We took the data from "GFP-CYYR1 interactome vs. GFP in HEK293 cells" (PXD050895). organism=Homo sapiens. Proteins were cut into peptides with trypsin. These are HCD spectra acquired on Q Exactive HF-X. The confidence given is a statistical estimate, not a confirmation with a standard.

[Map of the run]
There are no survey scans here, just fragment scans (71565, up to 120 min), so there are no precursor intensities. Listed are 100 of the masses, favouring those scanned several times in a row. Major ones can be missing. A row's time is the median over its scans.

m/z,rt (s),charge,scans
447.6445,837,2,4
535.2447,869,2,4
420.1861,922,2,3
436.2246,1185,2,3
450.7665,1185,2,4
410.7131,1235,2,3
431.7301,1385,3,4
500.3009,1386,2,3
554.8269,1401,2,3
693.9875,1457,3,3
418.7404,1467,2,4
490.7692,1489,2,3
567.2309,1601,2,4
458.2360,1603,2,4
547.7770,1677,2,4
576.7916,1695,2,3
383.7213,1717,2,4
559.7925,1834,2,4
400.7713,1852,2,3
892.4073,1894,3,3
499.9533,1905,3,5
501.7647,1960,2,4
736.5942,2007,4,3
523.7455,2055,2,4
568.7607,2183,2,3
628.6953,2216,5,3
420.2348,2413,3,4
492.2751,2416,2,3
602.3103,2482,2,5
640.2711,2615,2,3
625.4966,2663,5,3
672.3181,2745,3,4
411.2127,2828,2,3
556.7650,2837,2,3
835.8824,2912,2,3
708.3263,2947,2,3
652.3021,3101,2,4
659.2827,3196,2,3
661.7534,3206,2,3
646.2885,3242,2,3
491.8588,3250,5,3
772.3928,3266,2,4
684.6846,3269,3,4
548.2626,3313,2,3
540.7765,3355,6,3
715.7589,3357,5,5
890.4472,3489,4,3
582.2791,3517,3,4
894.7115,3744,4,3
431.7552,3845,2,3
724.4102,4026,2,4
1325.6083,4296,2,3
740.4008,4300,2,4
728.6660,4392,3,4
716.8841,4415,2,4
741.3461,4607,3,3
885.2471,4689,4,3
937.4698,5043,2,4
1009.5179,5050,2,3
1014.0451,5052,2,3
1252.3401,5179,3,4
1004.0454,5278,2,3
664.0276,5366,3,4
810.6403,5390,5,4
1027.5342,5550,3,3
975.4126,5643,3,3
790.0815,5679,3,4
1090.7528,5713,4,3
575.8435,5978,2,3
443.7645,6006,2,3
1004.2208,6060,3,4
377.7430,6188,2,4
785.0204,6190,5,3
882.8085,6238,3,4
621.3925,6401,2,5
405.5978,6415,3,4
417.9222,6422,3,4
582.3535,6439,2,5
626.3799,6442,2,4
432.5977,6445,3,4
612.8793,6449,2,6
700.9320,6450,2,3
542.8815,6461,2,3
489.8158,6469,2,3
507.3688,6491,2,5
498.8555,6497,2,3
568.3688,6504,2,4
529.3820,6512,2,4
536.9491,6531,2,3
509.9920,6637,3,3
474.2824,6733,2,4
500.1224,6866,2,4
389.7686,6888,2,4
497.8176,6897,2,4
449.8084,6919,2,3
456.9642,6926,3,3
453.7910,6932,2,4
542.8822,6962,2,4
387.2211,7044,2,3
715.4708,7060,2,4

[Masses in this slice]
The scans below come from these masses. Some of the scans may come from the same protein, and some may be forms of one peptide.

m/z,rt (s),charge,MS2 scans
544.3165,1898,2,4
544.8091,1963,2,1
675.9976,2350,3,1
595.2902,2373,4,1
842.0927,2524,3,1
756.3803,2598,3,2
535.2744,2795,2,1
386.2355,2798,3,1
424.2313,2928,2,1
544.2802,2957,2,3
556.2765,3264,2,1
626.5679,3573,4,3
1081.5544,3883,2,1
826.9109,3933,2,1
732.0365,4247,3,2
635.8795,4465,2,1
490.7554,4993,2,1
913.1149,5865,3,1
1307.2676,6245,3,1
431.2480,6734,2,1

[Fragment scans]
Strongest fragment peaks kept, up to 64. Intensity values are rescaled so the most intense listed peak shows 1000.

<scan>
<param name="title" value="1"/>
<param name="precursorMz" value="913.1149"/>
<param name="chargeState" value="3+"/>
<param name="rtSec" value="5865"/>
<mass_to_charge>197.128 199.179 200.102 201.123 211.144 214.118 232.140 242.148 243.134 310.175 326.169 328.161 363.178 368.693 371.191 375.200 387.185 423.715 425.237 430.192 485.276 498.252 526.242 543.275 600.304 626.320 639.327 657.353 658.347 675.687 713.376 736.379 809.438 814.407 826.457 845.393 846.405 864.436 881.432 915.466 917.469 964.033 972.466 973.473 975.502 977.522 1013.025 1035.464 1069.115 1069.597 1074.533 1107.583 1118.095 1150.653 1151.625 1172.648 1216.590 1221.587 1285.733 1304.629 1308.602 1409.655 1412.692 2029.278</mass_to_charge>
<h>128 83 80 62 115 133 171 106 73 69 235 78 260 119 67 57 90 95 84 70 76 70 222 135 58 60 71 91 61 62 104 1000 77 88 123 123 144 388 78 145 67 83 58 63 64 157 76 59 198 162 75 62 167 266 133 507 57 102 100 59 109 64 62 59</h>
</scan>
Sequence: NVTGLDLLSSVDGGTSDEIQPLYMGR - 99%
Peak labels:
201.123 int. VT
211.144 int. PL
214.118 b2
232.140 y2
242.148 int. IQ
243.134 int. EI
363.178 y3
368.693 y6++
371.191 int. EIQ
387.185 int. TGLD
485.276 b5
526.242 y4
600.304 b6
639.327 y5
713.376 b7
736.379 y6
809.438 b8-NH3
826.457 b8
864.436 y7
977.522 y8
1221.587 y10
1409.655 y12
1412.692 b15-NH3

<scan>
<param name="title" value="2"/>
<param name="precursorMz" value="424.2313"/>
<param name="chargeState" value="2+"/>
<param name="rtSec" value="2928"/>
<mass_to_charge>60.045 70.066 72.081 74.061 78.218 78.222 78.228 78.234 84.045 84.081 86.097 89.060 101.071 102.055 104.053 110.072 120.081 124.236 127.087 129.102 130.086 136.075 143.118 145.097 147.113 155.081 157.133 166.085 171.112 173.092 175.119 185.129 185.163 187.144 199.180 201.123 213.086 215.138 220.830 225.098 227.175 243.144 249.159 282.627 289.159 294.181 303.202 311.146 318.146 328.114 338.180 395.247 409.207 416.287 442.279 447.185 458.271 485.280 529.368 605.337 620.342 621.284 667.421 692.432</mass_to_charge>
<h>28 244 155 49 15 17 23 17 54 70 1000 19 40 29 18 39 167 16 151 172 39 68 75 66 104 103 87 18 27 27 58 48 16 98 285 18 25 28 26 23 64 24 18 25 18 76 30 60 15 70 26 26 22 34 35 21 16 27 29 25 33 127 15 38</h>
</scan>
Sequence: LLPDDFK - 85%
Peak labels:
70.066 immonium P
84.081 immonium K-NH3
86.097 immonium L/I
120.081 immonium F
129.102 y1-H2O
130.086 y1-NH3
147.113 y1
199.180 a2
213.086 int. PD
227.175 b2
294.181 y2
311.146 y5++
328.114 int. PDD
409.207 y3
621.284 y5

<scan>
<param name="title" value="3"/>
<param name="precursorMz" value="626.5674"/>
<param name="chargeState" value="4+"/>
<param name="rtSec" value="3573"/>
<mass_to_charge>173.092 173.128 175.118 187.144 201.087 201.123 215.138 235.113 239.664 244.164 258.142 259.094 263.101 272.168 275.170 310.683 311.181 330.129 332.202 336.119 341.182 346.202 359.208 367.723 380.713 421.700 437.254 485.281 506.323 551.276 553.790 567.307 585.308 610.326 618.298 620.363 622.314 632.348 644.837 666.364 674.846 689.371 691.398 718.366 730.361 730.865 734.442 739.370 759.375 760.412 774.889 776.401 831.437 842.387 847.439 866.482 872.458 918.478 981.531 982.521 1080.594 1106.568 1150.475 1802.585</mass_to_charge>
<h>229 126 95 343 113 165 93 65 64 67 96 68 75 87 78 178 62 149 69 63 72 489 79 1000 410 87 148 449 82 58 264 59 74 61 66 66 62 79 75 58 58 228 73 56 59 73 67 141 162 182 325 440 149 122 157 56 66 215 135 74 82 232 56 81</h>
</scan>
Sequence: HRLVNAC(triox)LAEELPHIHAFEQK - 90%
Peak labels:
258.142 y2-NH3
275.170 y2
310.683 b5++
330.129 int. AEE
336.119 int. AC(triox)L
346.202 b6++
421.700 b7++
506.323 b4
551.276 y4
553.790 y9++
610.326 y10++
620.363 b5
622.314 y5
674.846 y11++
691.398 b6
730.361 y12-H2O++
730.865 y12-NH3++
739.370 y12++
759.375 y6
774.889 y13++
831.437 y14++
842.387 b7
872.458 y7
1106.568 y9

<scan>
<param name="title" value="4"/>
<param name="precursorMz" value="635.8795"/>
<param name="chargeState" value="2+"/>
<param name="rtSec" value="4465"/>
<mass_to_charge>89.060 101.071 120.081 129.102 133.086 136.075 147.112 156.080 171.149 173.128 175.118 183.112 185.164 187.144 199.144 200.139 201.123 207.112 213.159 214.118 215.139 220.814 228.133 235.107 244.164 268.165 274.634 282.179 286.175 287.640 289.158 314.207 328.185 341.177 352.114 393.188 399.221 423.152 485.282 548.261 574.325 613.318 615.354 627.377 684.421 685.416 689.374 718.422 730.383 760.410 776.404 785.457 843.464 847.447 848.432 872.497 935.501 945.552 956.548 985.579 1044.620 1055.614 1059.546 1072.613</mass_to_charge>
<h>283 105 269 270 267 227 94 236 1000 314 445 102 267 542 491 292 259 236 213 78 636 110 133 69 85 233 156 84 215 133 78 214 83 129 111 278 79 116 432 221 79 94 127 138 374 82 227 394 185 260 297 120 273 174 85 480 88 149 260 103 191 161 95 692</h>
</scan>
Sequence: VVSLSTPIIWR - 99%
Peak labels:
171.149 a2
175.118 y1
199.144 b2
268.165 b3-H2O
286.175 b3
399.221 int. LSTP
684.421 y5
785.457 y6
872.497 y7
985.579 y8
1072.613 y9

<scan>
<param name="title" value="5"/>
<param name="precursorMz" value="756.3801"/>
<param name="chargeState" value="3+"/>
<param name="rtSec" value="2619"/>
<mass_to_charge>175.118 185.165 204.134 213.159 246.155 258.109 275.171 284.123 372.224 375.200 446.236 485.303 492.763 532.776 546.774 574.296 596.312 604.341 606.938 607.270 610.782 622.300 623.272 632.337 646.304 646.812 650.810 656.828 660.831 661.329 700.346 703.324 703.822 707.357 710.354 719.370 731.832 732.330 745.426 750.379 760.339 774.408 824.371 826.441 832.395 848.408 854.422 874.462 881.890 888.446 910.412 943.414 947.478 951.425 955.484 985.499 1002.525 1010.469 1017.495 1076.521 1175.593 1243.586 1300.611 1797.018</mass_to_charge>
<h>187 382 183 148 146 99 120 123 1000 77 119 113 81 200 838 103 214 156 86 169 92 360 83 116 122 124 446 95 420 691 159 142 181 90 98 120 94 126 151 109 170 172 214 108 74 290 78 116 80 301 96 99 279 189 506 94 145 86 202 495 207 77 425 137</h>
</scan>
Sequence: LQRDLEAEHVEVEDTTLNR - 99%
Peak labels:
175.118 y1
546.774 b9++
596.312 b10++
604.341 y5
656.828 y11++
660.831 b11++
719.370 y6
750.379 parent-H2O+++
826.441 b7
832.395 b14++
848.408 y7
947.478 y8
955.484 b8
1076.521 y9
1175.593 y10
Probable second peptide in the scan: GRGGPPGQFHDNANGGQNGTVQEIM(ox)IPAGK (4+, m/z 755.86): y2 204.134, y3 275.171, y4 372.224, b8 707.357, y7 745.426, b9 854.422, y9 1002.525

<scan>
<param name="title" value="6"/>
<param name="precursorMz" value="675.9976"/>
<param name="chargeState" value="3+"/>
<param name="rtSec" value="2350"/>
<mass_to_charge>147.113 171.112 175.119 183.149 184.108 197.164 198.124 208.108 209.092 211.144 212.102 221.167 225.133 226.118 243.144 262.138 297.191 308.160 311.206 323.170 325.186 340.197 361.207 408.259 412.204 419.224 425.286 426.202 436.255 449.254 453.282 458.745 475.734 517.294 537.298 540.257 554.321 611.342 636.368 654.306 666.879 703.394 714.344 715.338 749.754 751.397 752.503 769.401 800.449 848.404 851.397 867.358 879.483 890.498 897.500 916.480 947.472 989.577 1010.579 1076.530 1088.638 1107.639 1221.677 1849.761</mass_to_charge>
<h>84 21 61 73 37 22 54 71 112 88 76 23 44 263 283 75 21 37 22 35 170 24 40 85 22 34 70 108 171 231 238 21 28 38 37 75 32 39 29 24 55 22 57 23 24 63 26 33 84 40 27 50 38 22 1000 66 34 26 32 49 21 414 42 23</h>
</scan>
Compared with scan 5, the neutral mass is about 241.15 Da lighter. The peaks in common include scan 5's y1, y7, y8 and y9. Shifted by that mass, divided by the ion's charge: scan 5's b8 to 714.344 (b6 here), b9++ to 426.202 (b7++ here), b10++ to 475.734 (b8++ here), b11++ to 540.257 (b9++ here).
Sequence: RDLEAEHVEVEDTTLNR - 85%
Peak labels:
175.119 y1
184.108 b3-H2O++
243.144 y4-H2O++
426.202 b7++
475.734 b8++
540.257 b9++
654.306 b11++
714.344 b6
848.404 y7
851.397 b7
947.472 y8
1076.530 y9

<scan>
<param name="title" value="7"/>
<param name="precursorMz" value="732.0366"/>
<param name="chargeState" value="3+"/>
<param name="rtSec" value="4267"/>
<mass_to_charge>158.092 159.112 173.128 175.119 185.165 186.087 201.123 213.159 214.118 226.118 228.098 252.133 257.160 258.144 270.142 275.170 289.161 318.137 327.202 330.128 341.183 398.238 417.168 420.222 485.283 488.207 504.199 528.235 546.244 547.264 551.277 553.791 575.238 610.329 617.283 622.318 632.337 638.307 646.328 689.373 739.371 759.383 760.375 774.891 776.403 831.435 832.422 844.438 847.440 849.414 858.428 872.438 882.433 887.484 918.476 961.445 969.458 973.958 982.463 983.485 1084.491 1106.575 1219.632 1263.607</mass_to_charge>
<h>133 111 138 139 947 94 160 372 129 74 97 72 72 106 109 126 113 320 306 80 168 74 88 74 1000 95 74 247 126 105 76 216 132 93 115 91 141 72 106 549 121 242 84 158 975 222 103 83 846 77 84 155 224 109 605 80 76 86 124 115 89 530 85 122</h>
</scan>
Against scan 3, the neutral mass is about 309.15 Da lighter. Recurring here: scan 3's y5, y6, y9, y9++, y10++, y12++, y13++ and y14++.
Sequence: LVNAC(diox)LAEELPHIHAFEQK - 90%
Peak labels:
185.165 a2
213.159 b2
257.160 y2-H2O
258.144 y2-NH3
275.170 y2
327.202 b3
330.128 int. AEE
398.238 b4
551.277 y4
553.791 y9++
610.329 y10++
622.318 y5
646.328 b6
739.371 y12++
759.383 y6
774.891 y13++
831.435 y14++
982.463 y17-H2O++
1106.575 y9

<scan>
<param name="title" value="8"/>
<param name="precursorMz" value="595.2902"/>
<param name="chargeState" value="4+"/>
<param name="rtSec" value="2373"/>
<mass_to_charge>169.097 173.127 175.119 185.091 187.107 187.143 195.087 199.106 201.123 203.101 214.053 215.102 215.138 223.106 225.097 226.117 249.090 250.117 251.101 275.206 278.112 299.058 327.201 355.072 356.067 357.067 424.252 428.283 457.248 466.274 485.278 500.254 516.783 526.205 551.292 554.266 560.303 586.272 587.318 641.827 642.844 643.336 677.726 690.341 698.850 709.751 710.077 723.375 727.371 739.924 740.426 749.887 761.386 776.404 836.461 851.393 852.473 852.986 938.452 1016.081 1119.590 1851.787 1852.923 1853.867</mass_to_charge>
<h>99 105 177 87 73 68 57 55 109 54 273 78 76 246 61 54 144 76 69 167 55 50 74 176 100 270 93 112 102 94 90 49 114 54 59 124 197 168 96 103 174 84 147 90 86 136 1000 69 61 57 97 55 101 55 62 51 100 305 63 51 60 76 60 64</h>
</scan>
Sequence: VDTTLSDSYNYSGTENLKDKK - 90%
Peak labels:
187.107 a2
215.102 b2
275.206 y2
516.783 y9++
551.292 y10-H2O++
560.303 y10++
641.827 y11++
690.341 y12-NH3++
698.850 y12++
1119.590 y10

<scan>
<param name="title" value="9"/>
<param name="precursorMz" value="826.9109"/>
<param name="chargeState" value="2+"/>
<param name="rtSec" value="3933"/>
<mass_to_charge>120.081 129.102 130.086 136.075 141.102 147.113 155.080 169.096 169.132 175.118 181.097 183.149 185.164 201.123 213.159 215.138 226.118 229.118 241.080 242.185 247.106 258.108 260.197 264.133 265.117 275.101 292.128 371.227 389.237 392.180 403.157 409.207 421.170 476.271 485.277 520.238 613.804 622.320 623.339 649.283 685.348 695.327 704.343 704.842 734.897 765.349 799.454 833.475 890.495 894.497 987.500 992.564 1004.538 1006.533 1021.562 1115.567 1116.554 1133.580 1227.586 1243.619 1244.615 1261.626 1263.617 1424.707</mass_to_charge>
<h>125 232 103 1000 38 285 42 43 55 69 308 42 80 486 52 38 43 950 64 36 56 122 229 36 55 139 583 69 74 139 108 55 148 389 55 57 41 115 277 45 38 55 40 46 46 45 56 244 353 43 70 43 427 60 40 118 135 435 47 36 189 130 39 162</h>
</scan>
Sequence: VEYQENGPLFSELK - 99%
Peak labels:
120.081 immonium F
129.102 y1-H2O
130.086 y1-NH3
136.075 immonium Y
147.113 y1
155.080 int. GP
201.123 a2
229.118 b2
242.185 y2-H2O
258.108 int. QE
260.197 y2
264.133 int. YQ-CO
292.128 int. YQ
371.227 y3-H2O
389.237 y3
392.180 b3
403.157 int. EYQ-H2O
421.170 int. EYQ
476.271 y4
520.238 b4
622.320 y11-H2O++
623.339 y5
649.283 b5
704.343 y12-NH3++
704.842 y12-NH3++ M+1
833.475 y7
890.495 y8
1004.538 y9
1115.567 y10-H2O
1116.554 y10-NH3
1133.580 y10
1243.619 y11-H2O
1244.615 y11-NH3
1424.707 y12

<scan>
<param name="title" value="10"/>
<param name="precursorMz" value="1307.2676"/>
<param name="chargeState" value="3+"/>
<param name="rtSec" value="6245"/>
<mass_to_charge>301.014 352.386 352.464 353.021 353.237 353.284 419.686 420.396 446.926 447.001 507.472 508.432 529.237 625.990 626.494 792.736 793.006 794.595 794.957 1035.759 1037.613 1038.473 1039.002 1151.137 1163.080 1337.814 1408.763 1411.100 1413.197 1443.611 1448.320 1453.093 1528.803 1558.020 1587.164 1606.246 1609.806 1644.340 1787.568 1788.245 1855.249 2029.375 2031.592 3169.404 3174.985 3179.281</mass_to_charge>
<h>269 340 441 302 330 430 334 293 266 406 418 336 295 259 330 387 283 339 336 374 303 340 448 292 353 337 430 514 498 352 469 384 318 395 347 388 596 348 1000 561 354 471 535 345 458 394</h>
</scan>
Sequence: none found

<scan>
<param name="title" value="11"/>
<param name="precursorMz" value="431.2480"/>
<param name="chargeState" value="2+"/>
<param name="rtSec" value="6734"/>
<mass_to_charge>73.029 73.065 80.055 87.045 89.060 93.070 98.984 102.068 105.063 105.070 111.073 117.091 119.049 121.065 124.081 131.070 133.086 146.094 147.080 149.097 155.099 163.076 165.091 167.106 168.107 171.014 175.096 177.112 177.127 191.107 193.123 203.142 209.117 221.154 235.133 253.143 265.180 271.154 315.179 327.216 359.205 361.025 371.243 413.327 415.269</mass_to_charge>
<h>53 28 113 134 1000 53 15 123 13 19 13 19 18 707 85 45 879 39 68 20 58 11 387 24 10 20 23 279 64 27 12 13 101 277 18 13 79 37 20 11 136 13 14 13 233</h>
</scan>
Sequence: none found

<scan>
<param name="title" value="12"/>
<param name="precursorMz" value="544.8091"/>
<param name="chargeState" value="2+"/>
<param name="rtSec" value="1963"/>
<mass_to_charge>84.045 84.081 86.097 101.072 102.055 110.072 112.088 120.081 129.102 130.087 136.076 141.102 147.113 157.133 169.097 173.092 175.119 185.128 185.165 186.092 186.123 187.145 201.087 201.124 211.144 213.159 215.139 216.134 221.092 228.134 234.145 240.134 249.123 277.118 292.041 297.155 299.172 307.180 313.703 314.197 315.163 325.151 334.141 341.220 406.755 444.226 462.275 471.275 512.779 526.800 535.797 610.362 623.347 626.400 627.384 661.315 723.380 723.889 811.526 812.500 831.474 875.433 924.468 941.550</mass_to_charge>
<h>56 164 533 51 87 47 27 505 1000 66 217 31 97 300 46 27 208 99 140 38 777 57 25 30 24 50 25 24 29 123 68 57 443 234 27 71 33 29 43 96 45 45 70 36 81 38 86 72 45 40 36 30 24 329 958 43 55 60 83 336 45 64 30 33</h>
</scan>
Sequence: FEGKPLLQ(deam)R - 95%
Peak labels:
84.045 immonium E-H2O
84.081 immonium K-NH3
86.097 immonium L/I
102.055 immonium E
112.088 immonium R-NH3
120.081 immonium F
175.119 y1
186.123 int. GK
211.144 int. PL
249.123 a2
277.118 b2
314.197 y5++
334.141 b3
406.755 y7++
444.226 b4-H2O
462.275 y8-H2O++
471.275 y8++
610.362 y5-NH3
627.384 y5
812.500 y7
941.550 y8

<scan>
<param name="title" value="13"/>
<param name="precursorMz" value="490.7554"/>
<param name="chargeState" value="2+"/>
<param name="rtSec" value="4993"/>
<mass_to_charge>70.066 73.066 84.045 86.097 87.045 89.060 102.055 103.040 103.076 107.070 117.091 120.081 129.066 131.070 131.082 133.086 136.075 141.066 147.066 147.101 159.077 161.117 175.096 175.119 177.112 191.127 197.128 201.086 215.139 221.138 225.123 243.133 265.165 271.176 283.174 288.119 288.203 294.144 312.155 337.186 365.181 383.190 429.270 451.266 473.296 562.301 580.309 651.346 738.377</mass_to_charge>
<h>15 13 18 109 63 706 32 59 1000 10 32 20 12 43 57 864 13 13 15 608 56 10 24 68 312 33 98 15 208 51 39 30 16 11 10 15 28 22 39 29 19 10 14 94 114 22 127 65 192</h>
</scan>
Sequence: ELSAEYLR - 99%
Peak labels:
84.045 immonium E-H2O
86.097 immonium L/I
102.055 a1
136.075 immonium Y
175.119 y1
215.139 a2
225.123 b2-H2O
243.133 b2
271.176 y2-NH3
288.203 y2
312.155 b3-H2O
383.190 b4-H2O
451.266 y3
562.301 y4-H2O
580.309 y4
651.346 y5
738.377 y6

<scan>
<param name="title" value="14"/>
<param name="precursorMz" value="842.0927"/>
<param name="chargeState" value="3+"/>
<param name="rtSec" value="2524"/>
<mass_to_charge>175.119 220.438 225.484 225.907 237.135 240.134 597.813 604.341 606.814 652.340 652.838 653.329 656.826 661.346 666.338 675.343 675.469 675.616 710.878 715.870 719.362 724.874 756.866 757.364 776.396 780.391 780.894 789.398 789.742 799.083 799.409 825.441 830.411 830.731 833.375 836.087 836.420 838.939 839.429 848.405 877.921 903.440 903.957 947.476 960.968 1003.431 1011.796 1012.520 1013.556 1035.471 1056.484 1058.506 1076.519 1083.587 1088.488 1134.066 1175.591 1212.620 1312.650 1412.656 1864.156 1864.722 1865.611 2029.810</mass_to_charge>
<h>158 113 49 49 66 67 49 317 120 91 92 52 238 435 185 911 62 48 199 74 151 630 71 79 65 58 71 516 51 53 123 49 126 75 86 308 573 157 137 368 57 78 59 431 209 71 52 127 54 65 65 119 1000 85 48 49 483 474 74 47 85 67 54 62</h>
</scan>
Relative to scan 5, the neutral mass is about 257.14 Da heavier. Recurring here: scan 5's y1, y5, y6, y7, y8, y9, y10 and y11++. Moved by the same mass, divided by the ion's charge: that scan's b7 to 1083.587 (b9 here), b8 to 1212.620 (b10 here), b9++ to 675.343 (b11++ here), b10++ to 724.874 (b12++ here), b11++ to 789.398 (b13++ here).
Sequence: EKLQRDLEAEHVEVEDTTLNR - 99%
Peak labels:
175.119 y1
237.135 int. HV
240.134 b2-H2O
597.813 b10-H2O++
604.341 y5
606.814 b10++
656.826 y11++
666.338 b11-H2O++
675.343 b11++
715.870 b12-H2O++
719.362 y6
724.874 b12++
756.866 y13++
757.364 y13++ M+1
780.391 b13-H2O++
780.894 b13-H2O++ M+1
789.398 b13++
799.083 y20+++
836.087 parent-H2O+++
836.420 parent-NH3+++
838.939 b14++
848.405 y7
947.476 y8
960.968 b16++
1058.506 y9-H2O
1076.519 y9
1083.587 b9
1134.066 y19++
1175.591 y10
1212.620 b10
1312.650 y11

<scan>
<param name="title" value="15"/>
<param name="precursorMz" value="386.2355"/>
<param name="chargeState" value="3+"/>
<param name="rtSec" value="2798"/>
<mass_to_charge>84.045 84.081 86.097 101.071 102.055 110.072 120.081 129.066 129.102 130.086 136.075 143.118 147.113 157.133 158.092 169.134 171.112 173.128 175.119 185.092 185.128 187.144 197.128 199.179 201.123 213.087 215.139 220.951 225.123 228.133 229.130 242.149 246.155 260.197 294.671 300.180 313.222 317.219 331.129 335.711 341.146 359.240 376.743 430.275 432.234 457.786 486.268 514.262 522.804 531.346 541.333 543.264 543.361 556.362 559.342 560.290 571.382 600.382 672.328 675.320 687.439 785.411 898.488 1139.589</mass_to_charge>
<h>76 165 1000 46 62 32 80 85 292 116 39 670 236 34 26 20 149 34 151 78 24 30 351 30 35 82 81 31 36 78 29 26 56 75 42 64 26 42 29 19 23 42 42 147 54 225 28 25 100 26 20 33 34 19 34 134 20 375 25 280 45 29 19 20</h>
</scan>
Sequence: EIGGIKELGIK - 99%
Peak labels:
84.045 immonium E-H2O
84.081 immonium K-NH3
86.097 immonium L/I
102.055 a1
129.102 y1-H2O
130.086 y1-NH3
147.113 y1
215.139 a2
225.123 b2-H2O
260.197 y2
317.219 y3
335.711 y6-NH3++
457.786 y9++
541.333 y5-H2O
559.342 y5
687.439 y6
Probable second peptide in the scan: GIGLAIAR (2+, m/z 385.75): b2 171.112, y1 175.119, b3 228.133, y2 246.155, y3 359.240, y4 430.275, y5 543.361, y6 600.382

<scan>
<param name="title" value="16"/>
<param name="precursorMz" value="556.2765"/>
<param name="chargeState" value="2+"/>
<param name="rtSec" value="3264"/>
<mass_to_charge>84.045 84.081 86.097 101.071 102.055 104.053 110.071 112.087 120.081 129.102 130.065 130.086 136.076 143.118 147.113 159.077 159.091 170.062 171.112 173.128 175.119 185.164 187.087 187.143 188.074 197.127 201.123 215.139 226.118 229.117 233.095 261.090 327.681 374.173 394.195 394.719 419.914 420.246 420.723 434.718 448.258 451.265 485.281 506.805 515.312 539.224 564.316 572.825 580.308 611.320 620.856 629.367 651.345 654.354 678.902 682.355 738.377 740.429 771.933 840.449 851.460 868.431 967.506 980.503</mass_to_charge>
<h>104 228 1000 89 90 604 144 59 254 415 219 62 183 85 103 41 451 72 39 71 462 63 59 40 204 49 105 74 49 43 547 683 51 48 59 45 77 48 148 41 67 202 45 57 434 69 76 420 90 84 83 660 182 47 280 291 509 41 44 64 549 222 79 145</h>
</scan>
Compared with scan 13, the neutral mass is about 131.04 Da heavier. The peaks in common include that scan's y1, y3, y4, y5 and y6. Moved by the same mass: scan 13's b2 to 374.173 (b3 here).
Sequence: MELSAEYLR - 99%
Peak labels:
84.045 immonium E-H2O
86.097 immonium L/I
102.055 immonium E
104.053 immonium M
112.087 immonium R-NH3
136.076 immonium Y
159.077 int. SA
173.128 int. LS-CO
175.119 y1
201.123 int. LS
233.095 a2
261.090 b2
374.173 b3
451.265 y3
580.308 y4
651.345 y5
738.377 y6
851.460 y7
980.503 y8

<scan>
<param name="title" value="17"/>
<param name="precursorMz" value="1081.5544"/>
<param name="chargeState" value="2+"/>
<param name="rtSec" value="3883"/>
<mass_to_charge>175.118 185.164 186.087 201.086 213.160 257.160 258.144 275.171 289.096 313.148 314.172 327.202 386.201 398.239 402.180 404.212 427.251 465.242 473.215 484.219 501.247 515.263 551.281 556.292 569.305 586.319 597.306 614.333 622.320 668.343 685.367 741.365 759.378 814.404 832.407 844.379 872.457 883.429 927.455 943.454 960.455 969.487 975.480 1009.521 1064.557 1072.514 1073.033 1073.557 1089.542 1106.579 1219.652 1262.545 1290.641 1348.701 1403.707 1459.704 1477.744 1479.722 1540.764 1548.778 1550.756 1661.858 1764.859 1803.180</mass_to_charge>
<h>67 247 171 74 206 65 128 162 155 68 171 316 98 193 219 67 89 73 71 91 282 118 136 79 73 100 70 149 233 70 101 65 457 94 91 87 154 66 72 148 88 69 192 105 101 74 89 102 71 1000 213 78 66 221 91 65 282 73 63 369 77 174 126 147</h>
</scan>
Relative to scan 7, the neutral mass is about 31.99 Da lighter. Recurring here: that scan's b2, b3, b4, y2, y4, y5, y6 and y9. Shifted by that mass: scan 7's b6 to 614.333.
Sequence: LVNACLAEELPHIHAFEQK - 99%
Peak labels:
185.164 a2
186.087 int. NA
201.086 int. AE
213.160 b2
257.160 y2-H2O
258.144 y2-NH3
275.171 y2
289.096 int. NAC
314.172 int. LAE
327.202 b3
386.201 y3-H2O
398.239 b4
402.180 int. NACL
404.212 y3
484.219 b5-NH3
501.247 b5
551.281 y4
597.306 b6-NH3
614.333 b6
622.320 y5
668.343 b7-NH3
685.367 b7
741.365 y6-H2O
759.378 y6
814.404 b8
872.457 y7
943.454 b9
975.480 y17++
1009.521 y8
1073.033 parent-NH3++
1089.542 y9-NH3
1106.579 y9
1219.652 y10
1290.641 b12
1348.701 y11
1477.744 y12
1548.778 y13
1661.858 y14
1764.859 y15

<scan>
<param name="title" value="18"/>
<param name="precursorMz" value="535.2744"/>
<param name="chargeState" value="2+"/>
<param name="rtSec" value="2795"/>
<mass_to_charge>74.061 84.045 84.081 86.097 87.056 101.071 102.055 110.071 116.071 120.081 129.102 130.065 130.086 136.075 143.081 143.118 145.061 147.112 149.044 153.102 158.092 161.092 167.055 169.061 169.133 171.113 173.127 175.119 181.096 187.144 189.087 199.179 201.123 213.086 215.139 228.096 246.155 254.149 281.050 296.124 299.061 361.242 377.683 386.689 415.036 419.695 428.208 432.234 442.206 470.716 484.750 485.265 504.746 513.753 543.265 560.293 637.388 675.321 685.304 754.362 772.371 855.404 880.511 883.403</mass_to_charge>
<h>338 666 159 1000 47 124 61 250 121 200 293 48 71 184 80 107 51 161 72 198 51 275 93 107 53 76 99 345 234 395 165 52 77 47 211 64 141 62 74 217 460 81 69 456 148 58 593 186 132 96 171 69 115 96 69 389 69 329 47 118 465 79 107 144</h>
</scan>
Sequence: TLT(-h2o)PDQWAR - 90%
Peak labels:
74.061 a1
84.045 immonium Q-NH3
86.097 immonium L/I
101.071 immonium Q
153.102 int. T(-h2o)P-CO
158.092 y1-NH3
175.119 y1
181.096 int. T(-h2o)P
187.144 a2
213.086 int. PD
215.139 b2
246.155 y2
296.124 int. T(-h2o)PD
377.683 y6-H2O++
386.689 y6++
419.695 y7-NH3++
428.208 y7++
432.234 y3
484.750 y8++
543.265 y4-NH3
560.293 y4
675.321 y5
754.362 y6-H2O
772.371 y6
855.404 y7

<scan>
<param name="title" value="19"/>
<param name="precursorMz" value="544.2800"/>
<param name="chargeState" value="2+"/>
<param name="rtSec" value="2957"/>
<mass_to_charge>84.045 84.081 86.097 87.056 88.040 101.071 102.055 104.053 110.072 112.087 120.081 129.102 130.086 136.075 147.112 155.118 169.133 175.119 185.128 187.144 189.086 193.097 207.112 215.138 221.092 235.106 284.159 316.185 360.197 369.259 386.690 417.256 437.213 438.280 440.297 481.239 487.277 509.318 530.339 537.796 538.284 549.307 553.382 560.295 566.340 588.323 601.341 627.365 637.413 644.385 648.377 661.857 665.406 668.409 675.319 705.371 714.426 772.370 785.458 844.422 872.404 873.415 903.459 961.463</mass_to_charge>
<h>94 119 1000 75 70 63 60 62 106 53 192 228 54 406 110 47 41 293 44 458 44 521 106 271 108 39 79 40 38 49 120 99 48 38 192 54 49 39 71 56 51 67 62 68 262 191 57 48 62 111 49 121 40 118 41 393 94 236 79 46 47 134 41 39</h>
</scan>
Compared with scan 18, the neutral mass is about 18.01 Da heavier. The peaks in common include scan 18's b2, y1, y4, y5, y6 and y6++. Moved by the same mass, divided by the ion's charge: that scan's y7 to 873.415, y7++ to 437.213.
Sequence: TLTPDQWAR - 99%
Peak labels:
84.045 immonium Q-NH3
86.097 immonium L/I
88.040 immonium D
101.071 immonium Q
112.087 immonium R-NH3
175.119 y1
187.144 a2
215.138 b2
316.185 b3
386.690 y6++
437.213 y7++
560.295 y4
675.319 y5
772.370 y6
873.415 y7

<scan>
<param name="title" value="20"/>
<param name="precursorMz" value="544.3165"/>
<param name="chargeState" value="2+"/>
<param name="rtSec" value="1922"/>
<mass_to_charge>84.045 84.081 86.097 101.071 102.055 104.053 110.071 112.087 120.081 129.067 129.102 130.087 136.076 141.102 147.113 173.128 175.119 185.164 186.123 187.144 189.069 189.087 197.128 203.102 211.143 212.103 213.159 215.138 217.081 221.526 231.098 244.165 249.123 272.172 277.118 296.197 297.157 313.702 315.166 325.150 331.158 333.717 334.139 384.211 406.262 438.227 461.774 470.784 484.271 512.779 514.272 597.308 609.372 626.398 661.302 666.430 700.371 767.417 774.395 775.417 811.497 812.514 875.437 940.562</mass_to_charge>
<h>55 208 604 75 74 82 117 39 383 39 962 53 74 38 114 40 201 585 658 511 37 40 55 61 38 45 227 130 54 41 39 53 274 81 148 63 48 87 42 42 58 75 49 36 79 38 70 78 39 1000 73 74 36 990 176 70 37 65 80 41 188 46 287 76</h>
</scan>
Against scan 12, the neutral mass is about 0.99 Da lighter. The peaks in common include that scan's b2, b3 and y1. Moved by the same mass, divided by the ion's charge: that scan's y5 to 626.398, y5++ to 313.702, y7++ to 406.262, y8 to 940.562, y8++ to 470.784.
Sequence: FEGKPLLQR - 99%
Peak labels:
84.045 immonium E-H2O
84.081 immonium K-NH3
86.097 immonium L/I
101.071 immonium Q
102.055 immonium E
112.087 immonium R-NH3
120.081 immonium F
175.119 y1
249.123 a2
277.118 b2
297.157 int. EGK-H2O
313.702 y5++
315.166 int. EGK
334.139 b3
406.262 y7++
461.774 y8-H2O++
470.784 y8++
609.372 y5-NH3
626.398 y5
940.562 y8

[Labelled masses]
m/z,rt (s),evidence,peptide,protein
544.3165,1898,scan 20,FEGKPLLQR,BOLA2
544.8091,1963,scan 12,FEGKPLLQ(deam)R,BOLA2
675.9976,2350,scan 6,RDLEAEHVEVEDTTLNR,BOLA2
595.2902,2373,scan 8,VDTTLSDSYNYSGTENLKDKK,ZFYVE16
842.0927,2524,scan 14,EKLQRDLEAEHVEVEDTTLNR,BOLA2
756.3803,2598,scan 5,LQRDLEAEHVEVEDTTLNR,BOLA2
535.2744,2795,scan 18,TLT(-h2o)PDQWAR,BOLA2
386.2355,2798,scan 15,EIGGIKELGIK,ZFYVE16
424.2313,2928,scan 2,LLPDDFK,ZFYVE16 (or a close relative)
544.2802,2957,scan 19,TLTPDQWAR,BOLA2
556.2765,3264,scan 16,MELSAEYLR,BOLA2
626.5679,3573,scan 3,HRLVNAC(triox)LAEELPHIHAFEQK,BOLA2
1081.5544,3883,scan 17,LVNACLAEELPHIHAFEQK,BOLA2
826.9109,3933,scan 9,VEYQENGPLFSELK,VRK2
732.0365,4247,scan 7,LVNAC(diox)LAEELPHIHAFEQK,BOLA2
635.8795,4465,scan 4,VVSLSTPIIWR,TSPYL1
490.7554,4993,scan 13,ELSAEYLR,BOLA2
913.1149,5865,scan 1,NVTGLDLLSSVDGGTSDEIQPLYMGR,ZFYVE16
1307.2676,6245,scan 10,unassigned,-
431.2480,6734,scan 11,unassigned,-

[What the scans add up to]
- Scans 1, 2, 8 and 15: 4 peptides of Zinc finger FYVE domain-containing protein 16 (ZFYVE16, Q7Z3T8). These scans cover residues 96-121, 149-155 and 200-231 of its 1539 residues. 1 of the peptides could also come from a close relative.
- Scans 3, 5, 6, 7, 12, 13, 14, 16, 17, 18, 19 and 20: 9 peptides of BolA-like protein 2 (BOLA2, Q9H3K6). These scans cover residues 1-30 and 44-82 of its 86 residues.